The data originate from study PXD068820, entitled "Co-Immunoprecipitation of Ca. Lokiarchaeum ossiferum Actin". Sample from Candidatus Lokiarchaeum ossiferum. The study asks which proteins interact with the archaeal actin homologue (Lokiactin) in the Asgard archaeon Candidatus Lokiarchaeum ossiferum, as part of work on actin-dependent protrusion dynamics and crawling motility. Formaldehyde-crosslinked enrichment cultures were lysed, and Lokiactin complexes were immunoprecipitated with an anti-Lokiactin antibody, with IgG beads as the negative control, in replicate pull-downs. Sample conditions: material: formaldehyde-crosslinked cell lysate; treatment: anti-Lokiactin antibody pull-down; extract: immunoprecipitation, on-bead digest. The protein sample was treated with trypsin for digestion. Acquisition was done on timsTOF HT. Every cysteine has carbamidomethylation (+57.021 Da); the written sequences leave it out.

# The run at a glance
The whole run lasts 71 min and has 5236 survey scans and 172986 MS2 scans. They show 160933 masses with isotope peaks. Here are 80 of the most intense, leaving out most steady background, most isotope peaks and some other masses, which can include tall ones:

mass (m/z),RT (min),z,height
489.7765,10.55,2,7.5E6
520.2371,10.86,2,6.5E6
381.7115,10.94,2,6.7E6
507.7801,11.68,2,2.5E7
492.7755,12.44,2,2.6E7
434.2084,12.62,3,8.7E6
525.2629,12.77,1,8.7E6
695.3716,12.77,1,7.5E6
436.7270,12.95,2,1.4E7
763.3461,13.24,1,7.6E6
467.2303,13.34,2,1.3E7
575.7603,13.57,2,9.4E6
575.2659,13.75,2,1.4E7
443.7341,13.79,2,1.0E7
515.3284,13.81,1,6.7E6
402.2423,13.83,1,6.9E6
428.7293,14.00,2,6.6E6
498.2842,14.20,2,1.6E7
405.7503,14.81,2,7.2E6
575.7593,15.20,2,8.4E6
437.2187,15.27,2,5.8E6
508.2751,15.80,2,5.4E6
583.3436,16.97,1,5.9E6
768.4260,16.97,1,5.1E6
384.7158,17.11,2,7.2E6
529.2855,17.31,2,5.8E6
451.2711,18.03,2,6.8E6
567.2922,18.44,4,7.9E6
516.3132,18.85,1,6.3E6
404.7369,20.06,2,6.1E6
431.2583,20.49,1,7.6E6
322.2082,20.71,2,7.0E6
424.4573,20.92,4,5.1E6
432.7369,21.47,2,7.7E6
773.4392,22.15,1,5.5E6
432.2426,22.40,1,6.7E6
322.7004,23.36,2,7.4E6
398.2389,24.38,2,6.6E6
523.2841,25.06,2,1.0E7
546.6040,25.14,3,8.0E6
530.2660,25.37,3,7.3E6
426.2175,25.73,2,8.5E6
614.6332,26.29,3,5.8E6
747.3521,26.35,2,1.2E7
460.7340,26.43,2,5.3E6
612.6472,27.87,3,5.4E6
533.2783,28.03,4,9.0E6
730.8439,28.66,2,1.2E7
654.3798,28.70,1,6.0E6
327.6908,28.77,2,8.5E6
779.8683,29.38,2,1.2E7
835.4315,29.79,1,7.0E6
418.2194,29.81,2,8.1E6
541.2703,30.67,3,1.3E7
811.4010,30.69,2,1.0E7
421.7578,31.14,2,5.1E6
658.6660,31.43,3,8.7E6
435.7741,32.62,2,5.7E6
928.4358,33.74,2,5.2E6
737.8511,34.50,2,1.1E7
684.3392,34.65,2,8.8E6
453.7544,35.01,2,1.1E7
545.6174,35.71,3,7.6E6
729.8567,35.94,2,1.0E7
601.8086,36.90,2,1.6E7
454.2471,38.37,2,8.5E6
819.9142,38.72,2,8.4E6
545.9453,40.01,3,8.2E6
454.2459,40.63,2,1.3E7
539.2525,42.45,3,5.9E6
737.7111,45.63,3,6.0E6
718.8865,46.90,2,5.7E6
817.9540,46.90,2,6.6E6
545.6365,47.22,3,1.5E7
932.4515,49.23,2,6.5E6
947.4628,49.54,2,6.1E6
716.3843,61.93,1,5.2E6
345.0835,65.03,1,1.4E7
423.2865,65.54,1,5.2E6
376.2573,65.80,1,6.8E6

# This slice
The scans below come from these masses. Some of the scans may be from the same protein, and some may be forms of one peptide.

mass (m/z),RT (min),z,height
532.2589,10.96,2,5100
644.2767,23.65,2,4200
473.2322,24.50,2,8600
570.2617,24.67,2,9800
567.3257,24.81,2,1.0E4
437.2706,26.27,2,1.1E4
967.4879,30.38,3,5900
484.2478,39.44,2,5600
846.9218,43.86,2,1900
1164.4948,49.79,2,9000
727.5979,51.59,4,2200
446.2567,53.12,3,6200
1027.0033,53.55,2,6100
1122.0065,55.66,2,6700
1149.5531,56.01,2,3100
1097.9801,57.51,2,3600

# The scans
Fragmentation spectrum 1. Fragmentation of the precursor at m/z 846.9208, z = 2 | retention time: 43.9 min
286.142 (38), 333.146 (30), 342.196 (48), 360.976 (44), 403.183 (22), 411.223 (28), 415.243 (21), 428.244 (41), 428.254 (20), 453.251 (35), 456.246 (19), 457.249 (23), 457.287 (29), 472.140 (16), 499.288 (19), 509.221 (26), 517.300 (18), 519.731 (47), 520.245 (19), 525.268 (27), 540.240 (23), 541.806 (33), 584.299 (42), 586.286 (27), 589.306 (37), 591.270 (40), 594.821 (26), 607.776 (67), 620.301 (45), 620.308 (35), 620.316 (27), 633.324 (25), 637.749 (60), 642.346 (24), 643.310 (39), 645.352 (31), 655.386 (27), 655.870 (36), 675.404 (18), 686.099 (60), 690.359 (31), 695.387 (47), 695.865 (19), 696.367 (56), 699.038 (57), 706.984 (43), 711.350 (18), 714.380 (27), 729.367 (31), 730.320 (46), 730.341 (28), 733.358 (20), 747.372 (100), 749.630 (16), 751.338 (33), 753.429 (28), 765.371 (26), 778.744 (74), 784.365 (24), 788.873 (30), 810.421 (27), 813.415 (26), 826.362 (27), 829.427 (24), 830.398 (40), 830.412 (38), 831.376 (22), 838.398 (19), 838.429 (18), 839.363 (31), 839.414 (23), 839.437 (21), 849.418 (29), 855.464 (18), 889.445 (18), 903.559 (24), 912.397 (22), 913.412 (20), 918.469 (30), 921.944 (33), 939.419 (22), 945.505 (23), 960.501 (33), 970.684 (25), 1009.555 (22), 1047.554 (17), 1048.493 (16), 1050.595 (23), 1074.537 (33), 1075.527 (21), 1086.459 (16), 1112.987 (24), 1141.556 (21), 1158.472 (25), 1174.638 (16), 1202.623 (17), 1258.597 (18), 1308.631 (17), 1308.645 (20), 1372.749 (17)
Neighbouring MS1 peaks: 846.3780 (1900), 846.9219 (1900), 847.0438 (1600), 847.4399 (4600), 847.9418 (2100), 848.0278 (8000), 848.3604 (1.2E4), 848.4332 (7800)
Fragment ions: 589.306 y4 | 690.359 y5 | 747.372 y6 | 960.501 y8 | 1074.537 y9 | 1308.631 y11 | 286.142 b3 | 456.246 b5 | 733.358 b7 | 729.367 y6-H2O | 730.341 y6-NH3 | 829.427 y7-NH3 | 428.254 a5 | 838.398 p-NH3²⁺
Proposed peptides:
  EGVVAYNNVGTEVWR (0.90)

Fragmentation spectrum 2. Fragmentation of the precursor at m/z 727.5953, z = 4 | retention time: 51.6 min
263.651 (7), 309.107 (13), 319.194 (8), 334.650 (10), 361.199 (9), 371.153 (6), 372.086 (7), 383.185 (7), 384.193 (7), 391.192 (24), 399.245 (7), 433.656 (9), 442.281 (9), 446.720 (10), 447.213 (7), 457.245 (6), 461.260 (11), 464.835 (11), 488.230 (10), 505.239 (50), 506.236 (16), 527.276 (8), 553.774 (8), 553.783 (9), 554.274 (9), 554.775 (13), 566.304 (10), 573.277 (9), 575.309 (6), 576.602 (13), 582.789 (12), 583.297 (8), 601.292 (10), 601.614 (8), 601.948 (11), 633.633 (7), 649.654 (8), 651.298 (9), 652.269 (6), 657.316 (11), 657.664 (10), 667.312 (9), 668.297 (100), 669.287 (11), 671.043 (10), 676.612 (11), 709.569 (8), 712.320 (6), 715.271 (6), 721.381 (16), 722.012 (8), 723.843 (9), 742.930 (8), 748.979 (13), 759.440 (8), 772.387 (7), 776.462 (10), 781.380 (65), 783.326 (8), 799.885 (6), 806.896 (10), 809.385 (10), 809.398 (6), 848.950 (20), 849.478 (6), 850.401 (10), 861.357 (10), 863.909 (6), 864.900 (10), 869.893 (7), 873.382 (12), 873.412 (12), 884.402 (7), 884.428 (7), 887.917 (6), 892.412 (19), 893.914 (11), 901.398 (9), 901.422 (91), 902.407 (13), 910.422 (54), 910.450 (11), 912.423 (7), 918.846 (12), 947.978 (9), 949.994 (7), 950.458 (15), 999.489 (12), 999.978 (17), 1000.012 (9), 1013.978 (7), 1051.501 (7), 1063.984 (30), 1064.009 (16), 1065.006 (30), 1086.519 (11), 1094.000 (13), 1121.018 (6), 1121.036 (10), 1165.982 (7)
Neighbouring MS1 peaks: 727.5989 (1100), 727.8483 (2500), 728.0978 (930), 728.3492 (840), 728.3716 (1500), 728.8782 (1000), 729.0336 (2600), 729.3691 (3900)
Fragment ions: 391.192 y3 | 505.239 y4 | 668.297 y5 | 334.650 y5²⁺ | 781.380 y6 | 910.422 y7 | 553.774 y9²⁺ | 1094.000 y18²⁺ | 721.381 b6 | 361.199 b6²⁺ | 884.428 b7 | 901.422 b15²⁺ | 601.292 b15³⁺ | 633.633 b16³⁺ | 999.489 b17²⁺ | 1064.009 b18²⁺ | 892.412 y7-H2O | 446.720 y7-H2O²⁺ | 573.277 y10-H2O²⁺ | 799.885 b13-NH3²⁺ | 863.909 b14-H2O²⁺ | 371.153 int(PSEG) | 554.274 y9²⁺+i
Proposed peptides:
  RGNVFFYEFRDPSEGPVELYNSER (0.90)

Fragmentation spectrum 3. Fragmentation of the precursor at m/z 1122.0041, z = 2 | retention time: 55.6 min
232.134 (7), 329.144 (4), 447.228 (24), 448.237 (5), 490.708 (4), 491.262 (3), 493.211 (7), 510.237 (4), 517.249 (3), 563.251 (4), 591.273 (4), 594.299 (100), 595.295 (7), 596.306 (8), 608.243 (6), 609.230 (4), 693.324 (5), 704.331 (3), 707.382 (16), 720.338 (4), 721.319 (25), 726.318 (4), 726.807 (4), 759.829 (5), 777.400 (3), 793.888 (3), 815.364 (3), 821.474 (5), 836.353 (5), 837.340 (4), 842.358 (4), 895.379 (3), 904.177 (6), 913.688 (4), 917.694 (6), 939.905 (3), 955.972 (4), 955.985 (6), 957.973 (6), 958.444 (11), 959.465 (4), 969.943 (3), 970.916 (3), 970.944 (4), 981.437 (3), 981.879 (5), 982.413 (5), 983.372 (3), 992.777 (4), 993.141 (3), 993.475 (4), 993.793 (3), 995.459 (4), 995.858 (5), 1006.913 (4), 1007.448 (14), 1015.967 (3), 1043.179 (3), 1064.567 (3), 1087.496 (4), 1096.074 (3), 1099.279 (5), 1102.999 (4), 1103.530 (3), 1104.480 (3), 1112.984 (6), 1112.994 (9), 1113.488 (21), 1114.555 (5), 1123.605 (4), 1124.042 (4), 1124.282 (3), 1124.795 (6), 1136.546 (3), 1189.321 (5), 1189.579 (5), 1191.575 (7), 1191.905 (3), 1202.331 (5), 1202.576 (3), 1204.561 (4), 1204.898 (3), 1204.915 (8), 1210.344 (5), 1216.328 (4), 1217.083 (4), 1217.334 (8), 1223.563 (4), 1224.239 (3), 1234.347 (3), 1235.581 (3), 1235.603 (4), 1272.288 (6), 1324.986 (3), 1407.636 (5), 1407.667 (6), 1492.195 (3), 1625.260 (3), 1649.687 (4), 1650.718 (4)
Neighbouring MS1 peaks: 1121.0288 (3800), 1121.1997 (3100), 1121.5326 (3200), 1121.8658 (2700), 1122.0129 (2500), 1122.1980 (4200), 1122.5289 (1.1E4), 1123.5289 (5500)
Fragment ions: 447.228 y4 | 594.299 y5 | 707.382 y6 | 1235.603 y11 | 1407.636 y13 | 704.331 y13²⁺ | 493.211 b4 | 608.243 b5 | 721.319 b6 | 836.353 b7 | 1649.687 b15 | 693.324 a6 | 1112.994 p-H2O²⁺ | 1113.488 p-NH3²⁺
Proposed peptides:
  MVFDDIDGDGDQDLIFTNGR (0.90)

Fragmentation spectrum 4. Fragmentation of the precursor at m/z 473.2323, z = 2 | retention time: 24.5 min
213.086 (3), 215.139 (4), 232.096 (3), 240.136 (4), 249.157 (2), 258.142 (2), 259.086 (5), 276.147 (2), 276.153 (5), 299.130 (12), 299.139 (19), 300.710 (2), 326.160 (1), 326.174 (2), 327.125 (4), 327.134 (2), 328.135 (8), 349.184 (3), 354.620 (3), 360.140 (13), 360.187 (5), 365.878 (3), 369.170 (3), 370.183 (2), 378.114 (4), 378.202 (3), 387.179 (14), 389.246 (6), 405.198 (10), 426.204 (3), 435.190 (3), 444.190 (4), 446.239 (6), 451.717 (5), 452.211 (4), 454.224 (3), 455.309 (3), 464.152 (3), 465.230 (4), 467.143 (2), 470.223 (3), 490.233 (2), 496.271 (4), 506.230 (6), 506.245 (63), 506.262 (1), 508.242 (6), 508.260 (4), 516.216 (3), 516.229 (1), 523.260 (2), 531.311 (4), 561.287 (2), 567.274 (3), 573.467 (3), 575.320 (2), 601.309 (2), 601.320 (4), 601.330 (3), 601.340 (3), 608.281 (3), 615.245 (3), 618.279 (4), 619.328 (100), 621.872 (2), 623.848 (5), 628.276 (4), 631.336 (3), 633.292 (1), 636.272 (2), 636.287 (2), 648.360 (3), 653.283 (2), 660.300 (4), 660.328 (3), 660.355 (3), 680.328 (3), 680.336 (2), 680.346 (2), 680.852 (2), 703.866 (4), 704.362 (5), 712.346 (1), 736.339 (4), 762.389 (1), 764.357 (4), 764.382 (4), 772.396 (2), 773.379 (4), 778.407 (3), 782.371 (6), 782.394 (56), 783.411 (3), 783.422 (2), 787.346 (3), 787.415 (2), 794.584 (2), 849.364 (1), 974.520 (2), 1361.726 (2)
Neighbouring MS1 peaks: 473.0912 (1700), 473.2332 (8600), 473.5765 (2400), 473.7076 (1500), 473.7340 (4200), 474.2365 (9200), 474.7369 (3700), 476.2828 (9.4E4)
Fragment ions: 276.153 y2 | 405.198 y3 | 506.245 y4 | 619.328 y5 | 782.394 y6 | 327.134 b2 | 258.142 y2-H2O | 601.320 y5-H2O | 764.382 y6-H2O | 523.260 b4-H2O | 299.139 a2 | 215.139 int(IT) | 360.140 int(TEE) | 378.202 int(YIT)
Proposed peptides:
  YYITEEK (0.99)

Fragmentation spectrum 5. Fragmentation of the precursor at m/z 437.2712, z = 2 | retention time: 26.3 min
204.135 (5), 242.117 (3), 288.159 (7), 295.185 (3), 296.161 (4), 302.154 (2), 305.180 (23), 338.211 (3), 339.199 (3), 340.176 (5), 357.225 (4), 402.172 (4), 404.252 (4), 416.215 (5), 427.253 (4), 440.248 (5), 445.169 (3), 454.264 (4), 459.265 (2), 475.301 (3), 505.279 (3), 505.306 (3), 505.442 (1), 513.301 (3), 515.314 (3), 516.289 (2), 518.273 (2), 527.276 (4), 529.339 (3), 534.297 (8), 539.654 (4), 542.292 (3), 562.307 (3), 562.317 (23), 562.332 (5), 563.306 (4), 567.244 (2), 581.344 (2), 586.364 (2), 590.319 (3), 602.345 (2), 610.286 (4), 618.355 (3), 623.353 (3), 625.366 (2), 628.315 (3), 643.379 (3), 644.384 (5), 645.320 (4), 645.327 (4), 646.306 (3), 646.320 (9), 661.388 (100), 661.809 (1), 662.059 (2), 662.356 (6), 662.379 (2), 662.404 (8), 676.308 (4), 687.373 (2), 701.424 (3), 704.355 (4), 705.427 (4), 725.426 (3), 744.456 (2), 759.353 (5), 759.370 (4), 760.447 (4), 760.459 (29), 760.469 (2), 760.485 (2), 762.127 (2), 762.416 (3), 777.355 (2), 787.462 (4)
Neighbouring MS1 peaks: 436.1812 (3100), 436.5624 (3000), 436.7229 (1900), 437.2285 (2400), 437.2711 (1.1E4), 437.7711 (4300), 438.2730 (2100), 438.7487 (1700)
Fragment ions: 204.135 y2 | 305.180 y3 | 404.252 y4 | 505.306 y5 | 562.317 y6 | 661.388 y7 | 760.459 y8 | 288.159 y3-NH3 | 643.379 y7-H2O
Proposed peptides:
  IVVGTVTGK (0.99)

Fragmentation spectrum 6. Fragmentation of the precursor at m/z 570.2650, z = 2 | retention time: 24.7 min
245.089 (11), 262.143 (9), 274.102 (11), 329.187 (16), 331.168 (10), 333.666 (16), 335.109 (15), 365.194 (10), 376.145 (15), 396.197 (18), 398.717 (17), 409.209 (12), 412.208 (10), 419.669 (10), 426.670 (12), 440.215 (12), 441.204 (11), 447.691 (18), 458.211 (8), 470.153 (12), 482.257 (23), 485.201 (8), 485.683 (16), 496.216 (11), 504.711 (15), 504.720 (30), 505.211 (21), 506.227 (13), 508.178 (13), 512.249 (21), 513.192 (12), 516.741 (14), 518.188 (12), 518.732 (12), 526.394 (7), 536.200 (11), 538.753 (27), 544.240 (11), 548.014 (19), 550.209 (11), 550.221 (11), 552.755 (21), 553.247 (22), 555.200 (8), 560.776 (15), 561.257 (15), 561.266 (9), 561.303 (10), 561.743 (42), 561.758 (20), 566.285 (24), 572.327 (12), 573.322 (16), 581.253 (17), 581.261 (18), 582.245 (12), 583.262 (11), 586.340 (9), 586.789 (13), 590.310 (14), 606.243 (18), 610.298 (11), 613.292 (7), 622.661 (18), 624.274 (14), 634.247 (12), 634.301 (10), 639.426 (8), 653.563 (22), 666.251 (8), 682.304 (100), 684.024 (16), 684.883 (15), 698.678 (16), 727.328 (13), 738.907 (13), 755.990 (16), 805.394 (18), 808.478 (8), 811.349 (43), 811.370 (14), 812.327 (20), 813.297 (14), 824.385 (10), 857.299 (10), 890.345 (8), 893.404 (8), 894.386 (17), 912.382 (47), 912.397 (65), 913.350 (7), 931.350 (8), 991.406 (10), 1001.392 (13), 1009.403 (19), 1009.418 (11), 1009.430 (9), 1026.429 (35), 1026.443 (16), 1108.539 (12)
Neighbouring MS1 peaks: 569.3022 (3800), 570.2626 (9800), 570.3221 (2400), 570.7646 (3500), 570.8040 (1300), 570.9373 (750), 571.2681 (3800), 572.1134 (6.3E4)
Fragment ions: 262.143 y2 | 409.209 y3 | 581.253 y5 | 682.304 y6 | 811.349 y7 | 912.397 y8 | 1026.443 y9 | 329.187 b3 | 506.227 y4-H2O | 894.386 y8-H2O | 447.691 y8-H2O²⁺ | 1009.418 y9-NH3 | 504.720 y9-H2O²⁺ | 505.211 y9-NH3²⁺ | 440.215 b4-H2O | 441.204 b4-NH3 | 561.257 p-H2O²⁺ | 561.758 p-NH3²⁺ | 274.102 int(TGD)
Proposed peptides:
  LNTETGDFDK (0.99)

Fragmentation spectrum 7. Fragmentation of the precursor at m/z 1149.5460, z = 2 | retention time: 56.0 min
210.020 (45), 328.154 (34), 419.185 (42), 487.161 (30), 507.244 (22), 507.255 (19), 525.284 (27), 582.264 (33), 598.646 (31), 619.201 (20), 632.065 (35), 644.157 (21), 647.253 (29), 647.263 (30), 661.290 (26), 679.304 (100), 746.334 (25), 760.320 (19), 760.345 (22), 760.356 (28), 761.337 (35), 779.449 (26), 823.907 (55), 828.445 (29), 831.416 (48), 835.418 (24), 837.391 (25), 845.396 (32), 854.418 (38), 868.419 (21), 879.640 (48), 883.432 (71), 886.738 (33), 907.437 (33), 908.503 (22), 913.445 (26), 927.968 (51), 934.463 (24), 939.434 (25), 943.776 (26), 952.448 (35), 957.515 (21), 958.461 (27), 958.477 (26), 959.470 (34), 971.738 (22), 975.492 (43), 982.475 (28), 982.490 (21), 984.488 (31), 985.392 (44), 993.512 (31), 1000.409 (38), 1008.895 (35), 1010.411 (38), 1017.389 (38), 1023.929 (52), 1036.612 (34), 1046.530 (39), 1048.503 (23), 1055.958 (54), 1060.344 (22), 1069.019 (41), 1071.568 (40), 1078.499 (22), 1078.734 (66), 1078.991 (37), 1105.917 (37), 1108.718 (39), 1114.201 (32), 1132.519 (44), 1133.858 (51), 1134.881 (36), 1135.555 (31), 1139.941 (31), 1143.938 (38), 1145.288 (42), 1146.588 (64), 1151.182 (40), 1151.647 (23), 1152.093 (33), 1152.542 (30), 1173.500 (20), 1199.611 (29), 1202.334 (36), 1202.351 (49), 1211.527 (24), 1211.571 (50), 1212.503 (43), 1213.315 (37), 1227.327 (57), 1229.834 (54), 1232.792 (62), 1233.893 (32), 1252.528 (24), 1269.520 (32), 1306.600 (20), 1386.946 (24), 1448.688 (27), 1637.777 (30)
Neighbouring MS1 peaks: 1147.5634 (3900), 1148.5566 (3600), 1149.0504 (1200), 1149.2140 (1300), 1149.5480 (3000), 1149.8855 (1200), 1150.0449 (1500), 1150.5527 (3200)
Fragment ions: 419.185 y3 | 679.304 y5 | 934.463 y8 | 1048.503 y9 | 647.253 b6 | 760.345 b7 | 958.477 b9 | 661.290 y5-H2O | 760.356 y6-H2O | 761.337 y6-NH3 | 982.490 y17-NH3²⁺
Proposed peptides:
  SDDESLIVVYENVGVPYEDR (0.90)

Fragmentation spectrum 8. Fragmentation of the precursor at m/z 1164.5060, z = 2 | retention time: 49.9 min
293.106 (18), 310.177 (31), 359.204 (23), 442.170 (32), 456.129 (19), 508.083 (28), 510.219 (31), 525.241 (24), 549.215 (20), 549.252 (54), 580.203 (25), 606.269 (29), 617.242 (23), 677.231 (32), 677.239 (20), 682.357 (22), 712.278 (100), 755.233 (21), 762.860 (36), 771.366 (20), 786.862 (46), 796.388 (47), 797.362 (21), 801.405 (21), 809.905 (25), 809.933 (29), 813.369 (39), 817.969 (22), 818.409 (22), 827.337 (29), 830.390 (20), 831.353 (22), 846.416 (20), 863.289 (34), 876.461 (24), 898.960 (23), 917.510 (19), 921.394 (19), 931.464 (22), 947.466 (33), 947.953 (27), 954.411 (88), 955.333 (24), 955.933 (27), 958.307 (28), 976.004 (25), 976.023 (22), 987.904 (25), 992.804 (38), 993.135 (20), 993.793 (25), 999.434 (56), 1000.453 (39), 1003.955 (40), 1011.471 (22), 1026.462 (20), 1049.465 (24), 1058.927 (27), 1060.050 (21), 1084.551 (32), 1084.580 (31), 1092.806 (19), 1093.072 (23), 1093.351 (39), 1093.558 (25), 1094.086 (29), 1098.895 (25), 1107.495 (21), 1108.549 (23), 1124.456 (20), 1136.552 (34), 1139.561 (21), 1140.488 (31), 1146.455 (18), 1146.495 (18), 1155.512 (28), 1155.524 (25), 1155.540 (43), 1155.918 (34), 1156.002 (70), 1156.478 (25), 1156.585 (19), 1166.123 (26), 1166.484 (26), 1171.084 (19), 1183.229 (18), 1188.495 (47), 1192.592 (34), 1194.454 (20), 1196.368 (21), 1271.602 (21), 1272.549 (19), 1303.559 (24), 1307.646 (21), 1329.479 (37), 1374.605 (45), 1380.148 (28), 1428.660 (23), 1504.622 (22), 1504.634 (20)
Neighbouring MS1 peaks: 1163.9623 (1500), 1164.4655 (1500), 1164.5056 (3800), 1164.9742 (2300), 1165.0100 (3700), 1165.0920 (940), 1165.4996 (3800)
Fragment ions: 310.177 y2 | 796.388 y7 | 1374.605 y11 | 549.215 b6 | 712.278 b7 | 954.411 b9 | 1140.488 b10 | 1303.559 b11 | 1155.512 p-H2O²⁺ | 1156.002 p-NH3²⁺
Proposed peptides:
  SSGTESYLEWYDNDGNSLYK (0.90)

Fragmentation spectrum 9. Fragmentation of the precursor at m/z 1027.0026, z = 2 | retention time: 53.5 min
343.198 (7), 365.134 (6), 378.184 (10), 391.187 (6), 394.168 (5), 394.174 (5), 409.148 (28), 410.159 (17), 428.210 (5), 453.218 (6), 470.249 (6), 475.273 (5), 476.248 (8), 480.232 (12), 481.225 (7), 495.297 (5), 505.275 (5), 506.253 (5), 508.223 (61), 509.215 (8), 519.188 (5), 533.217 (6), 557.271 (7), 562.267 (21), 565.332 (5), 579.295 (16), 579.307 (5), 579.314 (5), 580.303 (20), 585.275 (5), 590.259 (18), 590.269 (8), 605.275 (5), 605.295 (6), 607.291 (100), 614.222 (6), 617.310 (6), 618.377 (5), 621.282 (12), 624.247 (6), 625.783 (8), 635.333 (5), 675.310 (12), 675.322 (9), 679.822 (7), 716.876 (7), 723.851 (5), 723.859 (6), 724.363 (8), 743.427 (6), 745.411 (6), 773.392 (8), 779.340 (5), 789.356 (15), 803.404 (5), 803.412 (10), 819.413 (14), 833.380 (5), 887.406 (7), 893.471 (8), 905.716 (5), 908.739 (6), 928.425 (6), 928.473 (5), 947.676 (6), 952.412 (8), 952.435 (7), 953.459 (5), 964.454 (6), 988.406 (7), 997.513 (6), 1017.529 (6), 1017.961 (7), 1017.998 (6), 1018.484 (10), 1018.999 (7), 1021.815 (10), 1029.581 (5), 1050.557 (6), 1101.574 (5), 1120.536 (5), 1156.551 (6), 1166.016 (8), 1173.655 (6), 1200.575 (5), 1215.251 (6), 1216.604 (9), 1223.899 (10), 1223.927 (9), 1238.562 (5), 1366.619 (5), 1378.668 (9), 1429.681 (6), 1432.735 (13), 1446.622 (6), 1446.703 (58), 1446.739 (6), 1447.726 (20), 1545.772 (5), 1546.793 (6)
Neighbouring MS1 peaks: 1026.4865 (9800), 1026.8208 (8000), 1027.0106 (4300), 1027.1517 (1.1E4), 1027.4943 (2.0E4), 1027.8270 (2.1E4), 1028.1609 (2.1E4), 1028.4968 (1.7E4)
Fragment ions: 675.310 y6 | 789.356 y7 | 952.412 y8 | 675.322 y12²⁺ | 1446.703 y13 | 723.859 y13²⁺ | 1545.772 y14 | 773.392 y14²⁺ | 409.148 b3 | 508.223 b4 | 607.291 b5 | 1101.574 b10 | 1378.668 b12 | 1429.681 y13-NH3 | 590.259 b5-NH3 | 579.295 a5 | 1017.998 p-H2O²⁺ | 1018.484 p-NH3²⁺ | 724.363 y13²⁺+i
Proposed peptides:
  YMNVVPLNGLYNPQMGDK (0.90)

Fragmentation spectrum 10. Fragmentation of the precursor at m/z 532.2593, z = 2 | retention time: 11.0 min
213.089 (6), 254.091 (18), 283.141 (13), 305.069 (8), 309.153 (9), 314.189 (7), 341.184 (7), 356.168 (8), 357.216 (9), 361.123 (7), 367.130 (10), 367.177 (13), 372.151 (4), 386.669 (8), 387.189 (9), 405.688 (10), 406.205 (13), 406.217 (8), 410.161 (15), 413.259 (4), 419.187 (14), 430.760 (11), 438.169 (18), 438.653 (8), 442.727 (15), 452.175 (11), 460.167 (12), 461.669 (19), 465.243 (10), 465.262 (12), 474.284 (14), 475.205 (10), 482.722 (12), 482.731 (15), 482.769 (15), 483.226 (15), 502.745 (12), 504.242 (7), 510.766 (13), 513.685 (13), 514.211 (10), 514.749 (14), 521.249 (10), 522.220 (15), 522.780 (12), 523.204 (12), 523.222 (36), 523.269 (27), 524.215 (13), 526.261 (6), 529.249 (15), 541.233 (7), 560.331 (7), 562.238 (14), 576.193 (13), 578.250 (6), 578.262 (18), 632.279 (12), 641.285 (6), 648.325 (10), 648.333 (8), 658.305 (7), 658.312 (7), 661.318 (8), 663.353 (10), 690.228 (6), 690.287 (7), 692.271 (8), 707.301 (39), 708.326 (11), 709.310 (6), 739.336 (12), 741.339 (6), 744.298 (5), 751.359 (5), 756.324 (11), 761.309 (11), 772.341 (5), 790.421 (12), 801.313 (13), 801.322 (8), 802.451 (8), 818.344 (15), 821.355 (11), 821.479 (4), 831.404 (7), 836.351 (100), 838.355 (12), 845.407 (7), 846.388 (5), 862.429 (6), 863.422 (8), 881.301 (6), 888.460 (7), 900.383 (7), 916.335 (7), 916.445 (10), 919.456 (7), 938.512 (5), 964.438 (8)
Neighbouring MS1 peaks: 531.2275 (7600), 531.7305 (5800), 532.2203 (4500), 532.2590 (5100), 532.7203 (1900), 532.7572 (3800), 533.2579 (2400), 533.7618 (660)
Fragment ions: 406.217 y3 | 521.249 y4 | 578.262 y5 | 707.301 y6 | 836.351 y7 | 964.438 y8 | 482.722 y8²⁺ | 357.216 b3 | 658.305 b6 | 690.287 y6-NH3 | 818.344 y7-H2O | 410.161 y7-NH3²⁺ | 641.285 b6-NH3 | 386.669 b7-NH3²⁺ | 900.383 b8-NH3 | 387.189 int(KEE)
Proposed peptides:
  VKEEGDMQK (0.99)

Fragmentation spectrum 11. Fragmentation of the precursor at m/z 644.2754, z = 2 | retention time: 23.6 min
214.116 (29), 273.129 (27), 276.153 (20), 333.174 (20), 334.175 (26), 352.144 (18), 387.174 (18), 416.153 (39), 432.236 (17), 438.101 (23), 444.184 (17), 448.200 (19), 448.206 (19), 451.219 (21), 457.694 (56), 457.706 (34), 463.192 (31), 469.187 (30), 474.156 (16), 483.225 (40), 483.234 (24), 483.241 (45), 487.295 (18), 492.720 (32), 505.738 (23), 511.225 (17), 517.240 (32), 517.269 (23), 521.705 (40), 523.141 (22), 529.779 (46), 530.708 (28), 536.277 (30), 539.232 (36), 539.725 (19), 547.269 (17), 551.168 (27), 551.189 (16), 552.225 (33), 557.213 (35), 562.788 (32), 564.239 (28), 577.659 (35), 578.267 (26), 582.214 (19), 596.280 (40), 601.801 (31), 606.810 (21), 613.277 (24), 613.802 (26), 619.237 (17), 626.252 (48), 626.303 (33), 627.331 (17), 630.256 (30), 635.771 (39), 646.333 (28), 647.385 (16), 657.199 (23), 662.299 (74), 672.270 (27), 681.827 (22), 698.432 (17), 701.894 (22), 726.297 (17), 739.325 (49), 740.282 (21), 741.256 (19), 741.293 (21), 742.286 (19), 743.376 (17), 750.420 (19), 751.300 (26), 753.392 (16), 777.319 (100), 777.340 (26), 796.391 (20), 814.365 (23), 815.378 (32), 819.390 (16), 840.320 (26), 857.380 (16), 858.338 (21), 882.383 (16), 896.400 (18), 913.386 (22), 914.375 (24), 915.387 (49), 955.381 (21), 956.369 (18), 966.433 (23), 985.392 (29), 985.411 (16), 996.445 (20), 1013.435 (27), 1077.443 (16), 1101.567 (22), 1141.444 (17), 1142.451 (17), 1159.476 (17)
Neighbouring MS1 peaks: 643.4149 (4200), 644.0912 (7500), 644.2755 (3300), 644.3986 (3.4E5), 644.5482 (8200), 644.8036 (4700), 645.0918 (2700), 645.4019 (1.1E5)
Fragment ions: 276.153 y2 | 333.174 y3 | 448.206 y4 | 547.269 y5 | 662.299 y6 | 777.319 y7 | 914.375 y8 | 457.694 y8²⁺ | 1077.443 y9 | 539.232 y9²⁺ | 511.225 b4 | 626.252 b5 | 741.293 b6 | 955.381 b8 | 1141.444 b10 | 530.708 y9-NH3²⁺ | 1159.476 y10-NH3 | 469.187 b8-H2O²⁺ | 483.234 a4 | 635.771 p-NH3²⁺ | 416.153 int(YHD) | 1142.451 b10+i
Proposed peptides:
  [Gln->pyro-Glu]-QVYHDDVDGEK (0.99)

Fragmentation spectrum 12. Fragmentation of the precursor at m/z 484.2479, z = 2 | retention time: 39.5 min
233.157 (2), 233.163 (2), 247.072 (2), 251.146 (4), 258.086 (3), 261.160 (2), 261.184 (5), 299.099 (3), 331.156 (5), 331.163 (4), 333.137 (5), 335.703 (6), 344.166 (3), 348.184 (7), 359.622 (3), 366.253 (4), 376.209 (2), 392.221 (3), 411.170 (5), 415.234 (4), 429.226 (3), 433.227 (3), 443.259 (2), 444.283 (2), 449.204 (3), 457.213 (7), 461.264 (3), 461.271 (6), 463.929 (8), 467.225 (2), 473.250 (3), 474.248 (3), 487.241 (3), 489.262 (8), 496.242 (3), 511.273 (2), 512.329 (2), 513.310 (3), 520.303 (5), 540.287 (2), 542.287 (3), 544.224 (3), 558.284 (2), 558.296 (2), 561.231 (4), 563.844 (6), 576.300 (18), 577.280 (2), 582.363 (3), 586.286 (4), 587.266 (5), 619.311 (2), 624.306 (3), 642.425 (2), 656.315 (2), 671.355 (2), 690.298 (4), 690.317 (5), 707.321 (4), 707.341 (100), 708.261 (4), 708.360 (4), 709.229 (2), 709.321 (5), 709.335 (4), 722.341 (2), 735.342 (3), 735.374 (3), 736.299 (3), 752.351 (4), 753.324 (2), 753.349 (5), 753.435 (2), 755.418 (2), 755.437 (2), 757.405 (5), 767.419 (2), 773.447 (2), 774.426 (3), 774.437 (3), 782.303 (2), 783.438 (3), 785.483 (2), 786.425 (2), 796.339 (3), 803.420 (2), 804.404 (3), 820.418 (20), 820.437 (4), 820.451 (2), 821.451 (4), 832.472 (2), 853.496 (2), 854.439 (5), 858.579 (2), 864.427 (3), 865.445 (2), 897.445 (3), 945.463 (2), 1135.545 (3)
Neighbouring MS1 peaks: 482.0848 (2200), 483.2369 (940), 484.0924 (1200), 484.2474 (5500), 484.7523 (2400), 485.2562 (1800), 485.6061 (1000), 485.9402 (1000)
Fragment ions: 348.184 y3 | 461.271 y4 | 576.300 y5 | 707.341 y6 | 820.418 y7 | 261.160 b2 | 331.163 y3-NH3 | 443.259 y4-H2O | 558.284 y5-H2O | 690.317 y6-NH3 | 233.163 a2
Proposed peptides:
  FLMDINSK (0.98)

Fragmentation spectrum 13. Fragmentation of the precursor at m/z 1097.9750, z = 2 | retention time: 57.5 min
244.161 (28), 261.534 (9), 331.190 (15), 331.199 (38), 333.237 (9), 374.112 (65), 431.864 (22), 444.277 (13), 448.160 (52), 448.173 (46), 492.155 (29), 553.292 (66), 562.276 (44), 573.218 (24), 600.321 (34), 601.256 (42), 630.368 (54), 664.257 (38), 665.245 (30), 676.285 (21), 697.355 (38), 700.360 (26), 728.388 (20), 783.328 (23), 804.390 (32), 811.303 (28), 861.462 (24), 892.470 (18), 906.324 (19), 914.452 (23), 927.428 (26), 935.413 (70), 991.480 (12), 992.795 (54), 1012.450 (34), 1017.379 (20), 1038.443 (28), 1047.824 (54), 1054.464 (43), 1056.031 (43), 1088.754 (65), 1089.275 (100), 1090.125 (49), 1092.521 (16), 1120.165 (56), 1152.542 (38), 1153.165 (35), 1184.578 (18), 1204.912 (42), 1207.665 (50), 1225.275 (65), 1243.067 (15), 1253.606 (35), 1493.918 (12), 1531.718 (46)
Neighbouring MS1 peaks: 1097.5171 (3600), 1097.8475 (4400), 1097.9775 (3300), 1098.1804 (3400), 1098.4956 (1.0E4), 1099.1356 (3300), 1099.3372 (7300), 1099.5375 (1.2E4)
Fragment ions: 244.161 y2 | 331.199 y3 | 444.277 y4 | 630.368 y5 | 1152.542 y9 | 1253.606 y10 | 1531.718 y12 | 1054.464 y18²⁺ | 448.173 b5 | 811.303 b8
Proposed peptides:
  SSTDGTDFMTYEETWLSPK (0.99)

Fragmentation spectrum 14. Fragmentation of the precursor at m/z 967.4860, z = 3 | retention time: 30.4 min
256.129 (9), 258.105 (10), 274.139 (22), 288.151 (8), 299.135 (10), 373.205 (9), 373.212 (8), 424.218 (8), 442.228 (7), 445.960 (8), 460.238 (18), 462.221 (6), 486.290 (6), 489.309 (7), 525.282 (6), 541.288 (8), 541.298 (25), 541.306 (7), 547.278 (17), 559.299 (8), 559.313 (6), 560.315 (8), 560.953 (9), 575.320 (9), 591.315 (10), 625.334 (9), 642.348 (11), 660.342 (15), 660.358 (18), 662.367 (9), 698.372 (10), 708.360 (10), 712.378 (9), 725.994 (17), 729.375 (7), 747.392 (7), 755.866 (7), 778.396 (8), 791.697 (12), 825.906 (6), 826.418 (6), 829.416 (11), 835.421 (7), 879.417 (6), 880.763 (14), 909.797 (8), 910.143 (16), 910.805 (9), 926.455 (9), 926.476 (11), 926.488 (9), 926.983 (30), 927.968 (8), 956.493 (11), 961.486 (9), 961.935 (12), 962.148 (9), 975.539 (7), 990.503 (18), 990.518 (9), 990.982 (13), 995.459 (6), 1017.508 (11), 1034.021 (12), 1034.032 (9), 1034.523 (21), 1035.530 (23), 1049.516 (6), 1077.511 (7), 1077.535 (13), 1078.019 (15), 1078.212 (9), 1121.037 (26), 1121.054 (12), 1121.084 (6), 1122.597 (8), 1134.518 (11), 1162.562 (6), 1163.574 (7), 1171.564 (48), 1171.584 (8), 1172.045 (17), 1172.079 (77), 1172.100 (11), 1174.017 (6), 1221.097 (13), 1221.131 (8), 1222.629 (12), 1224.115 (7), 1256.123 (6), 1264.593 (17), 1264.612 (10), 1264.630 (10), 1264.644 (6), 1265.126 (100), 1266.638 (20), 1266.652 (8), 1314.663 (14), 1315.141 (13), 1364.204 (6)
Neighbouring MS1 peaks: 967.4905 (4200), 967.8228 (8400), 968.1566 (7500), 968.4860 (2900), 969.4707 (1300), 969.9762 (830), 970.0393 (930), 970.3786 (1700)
Fragment ions: 489.309 y4 | 591.315 y11²⁺ | 926.476 y17²⁺ | 990.503 y18²⁺ | 1034.021 y19²⁺ | 1077.535 y20²⁺ | 1121.054 y21²⁺ | 1171.584 y22²⁺ | 1221.097 y23²⁺ | 1264.630 y24²⁺ | 274.139 b3 | 373.205 b4 | 460.238 b5 | 559.313 b6 | 660.358 b7 | 747.392 b8 | 1049.516 b11 | 1162.562 y22-H2O²⁺ | 1256.123 y24-NH3²⁺ | 256.129 b3-H2O | 442.228 b5-H2O | 541.298 b6-H2O | 642.348 b7-H2O | 729.375 b8-H2O | 961.486 p-H2O³⁺ | 373.212 int(SVVS) | 1034.523 y19²⁺+i
Proposed peptides:
  SSVVSVTSSSQPVTCNVAHPATNTKVDK (0.90)

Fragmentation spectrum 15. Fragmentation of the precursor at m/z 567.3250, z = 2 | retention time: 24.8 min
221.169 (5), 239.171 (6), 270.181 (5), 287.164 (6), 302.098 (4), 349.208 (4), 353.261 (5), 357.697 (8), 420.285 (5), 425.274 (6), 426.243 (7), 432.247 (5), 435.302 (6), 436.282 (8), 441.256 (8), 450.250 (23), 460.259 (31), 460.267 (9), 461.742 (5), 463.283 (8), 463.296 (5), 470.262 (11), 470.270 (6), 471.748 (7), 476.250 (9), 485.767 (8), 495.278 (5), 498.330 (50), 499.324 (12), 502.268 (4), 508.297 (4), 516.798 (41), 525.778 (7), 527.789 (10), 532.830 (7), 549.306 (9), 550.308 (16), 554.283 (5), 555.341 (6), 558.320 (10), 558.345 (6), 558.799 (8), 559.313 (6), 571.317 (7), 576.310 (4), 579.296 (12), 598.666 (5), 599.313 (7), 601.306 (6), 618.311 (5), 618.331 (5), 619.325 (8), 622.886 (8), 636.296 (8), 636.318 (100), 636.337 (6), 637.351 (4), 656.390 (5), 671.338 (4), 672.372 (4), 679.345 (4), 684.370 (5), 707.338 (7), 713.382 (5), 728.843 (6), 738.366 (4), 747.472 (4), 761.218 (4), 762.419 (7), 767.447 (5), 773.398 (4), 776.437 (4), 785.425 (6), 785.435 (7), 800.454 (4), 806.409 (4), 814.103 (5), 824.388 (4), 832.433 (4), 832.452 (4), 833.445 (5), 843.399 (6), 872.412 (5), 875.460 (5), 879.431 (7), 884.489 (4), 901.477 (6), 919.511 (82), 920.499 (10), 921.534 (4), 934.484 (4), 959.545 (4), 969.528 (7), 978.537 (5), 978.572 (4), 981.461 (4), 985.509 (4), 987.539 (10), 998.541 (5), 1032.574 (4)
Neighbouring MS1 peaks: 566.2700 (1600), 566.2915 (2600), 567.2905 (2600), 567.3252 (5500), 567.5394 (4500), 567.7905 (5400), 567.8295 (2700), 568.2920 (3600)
Fragment ions: -
Proposed peptides: not identified

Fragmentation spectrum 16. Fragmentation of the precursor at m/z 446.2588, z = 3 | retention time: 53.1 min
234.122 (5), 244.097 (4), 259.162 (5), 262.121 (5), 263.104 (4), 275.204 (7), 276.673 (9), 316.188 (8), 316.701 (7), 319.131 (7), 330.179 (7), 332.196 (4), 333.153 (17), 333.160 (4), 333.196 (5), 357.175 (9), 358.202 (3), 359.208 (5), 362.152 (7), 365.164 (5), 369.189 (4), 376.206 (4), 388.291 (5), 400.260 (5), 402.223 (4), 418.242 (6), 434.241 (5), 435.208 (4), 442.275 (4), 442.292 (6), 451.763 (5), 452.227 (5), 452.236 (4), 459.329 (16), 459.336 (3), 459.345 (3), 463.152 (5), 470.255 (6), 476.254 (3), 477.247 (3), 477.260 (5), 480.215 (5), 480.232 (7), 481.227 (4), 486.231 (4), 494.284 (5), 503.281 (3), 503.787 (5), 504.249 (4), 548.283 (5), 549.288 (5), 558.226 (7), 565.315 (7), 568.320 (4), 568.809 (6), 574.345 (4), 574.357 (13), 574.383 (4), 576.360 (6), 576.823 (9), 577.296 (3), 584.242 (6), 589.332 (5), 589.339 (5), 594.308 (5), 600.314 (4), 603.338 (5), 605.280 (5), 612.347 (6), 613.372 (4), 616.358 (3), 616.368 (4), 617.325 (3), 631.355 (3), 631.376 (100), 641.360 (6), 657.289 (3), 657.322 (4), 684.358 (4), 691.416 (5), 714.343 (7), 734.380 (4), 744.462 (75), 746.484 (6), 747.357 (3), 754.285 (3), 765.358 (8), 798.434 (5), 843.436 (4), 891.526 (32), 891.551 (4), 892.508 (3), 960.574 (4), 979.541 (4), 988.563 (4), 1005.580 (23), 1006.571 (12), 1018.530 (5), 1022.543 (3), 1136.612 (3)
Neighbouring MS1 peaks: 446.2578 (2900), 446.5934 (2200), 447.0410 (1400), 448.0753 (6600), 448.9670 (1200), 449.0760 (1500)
Fragment ions: -
Proposed peptides: unidentified

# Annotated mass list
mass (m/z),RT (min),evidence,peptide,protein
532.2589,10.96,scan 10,VKEEGDMQK,rrp4
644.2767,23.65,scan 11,[Gln->pyro-Glu]-QVYHDDVDGEK,VCBS repeat-containing protein (A0ABY6HWT4)
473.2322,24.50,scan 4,YYITEEK,rrp4
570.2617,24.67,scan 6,LNTETGDFDK,VCBS repeat-containing protein (A0ABY6HWT4)
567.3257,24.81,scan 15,no label,-
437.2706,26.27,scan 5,IVVGTVTGK,VCBS repeat-containing protein (A0ABY6HWT4)
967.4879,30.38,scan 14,SSVVSVTSSSQPVTCNVAHPATNTKVDK,-
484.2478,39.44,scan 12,FLMDINSK,rrp4
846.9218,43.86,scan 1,EGVVAYNNVGTEVWR,VCBS repeat-containing protein (A0ABY6HWT4)
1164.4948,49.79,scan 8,SSGTESYLEWYDNDGNSLYK,VCBS repeat-containing protein (A0ABY6HWT4)
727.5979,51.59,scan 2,RGNVFFYEFRDPSEGPVELYNSER,VCBS repeat-containing protein (A0ABY6HWT4)
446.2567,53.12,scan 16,no label,-
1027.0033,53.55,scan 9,YMNVVPLNGLYNPQMGDK,rrp4
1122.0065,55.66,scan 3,MVFDDIDGDGDQDLIFTNGR,VCBS repeat-containing protein (A0ABY6HWT4)
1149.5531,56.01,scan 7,SDDESLIVVYENVGVPYEDR,VCBS repeat-containing protein (A0ABY6HWT4)
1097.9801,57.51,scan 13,SSTDGTDFMTYEETWLSPK,VCBS repeat-containing protein (A0ABY6HWT4)

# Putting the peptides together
- Scans 1, 2, 3, 5, 6, 7, 8, 11 and 13: 9 peptides of VCBS repeat-containing protein (NEF87_004126, A0ABY6HWT4). These scans cover residues 128-137, 253-263, 592-600, 808-827, 1598-1617, 1751-1769, 1796-1819, 2335-2354 and 2479-2493 of its 2629 residues.
- Scans 4, 9, 10 and 12: 4 peptides of Exosome complex component Rrp4 (rrp4, A0ABY6HS72). These scans cover residues 56-73, 86-93, 123-131 and 241-247 of its 253 residues.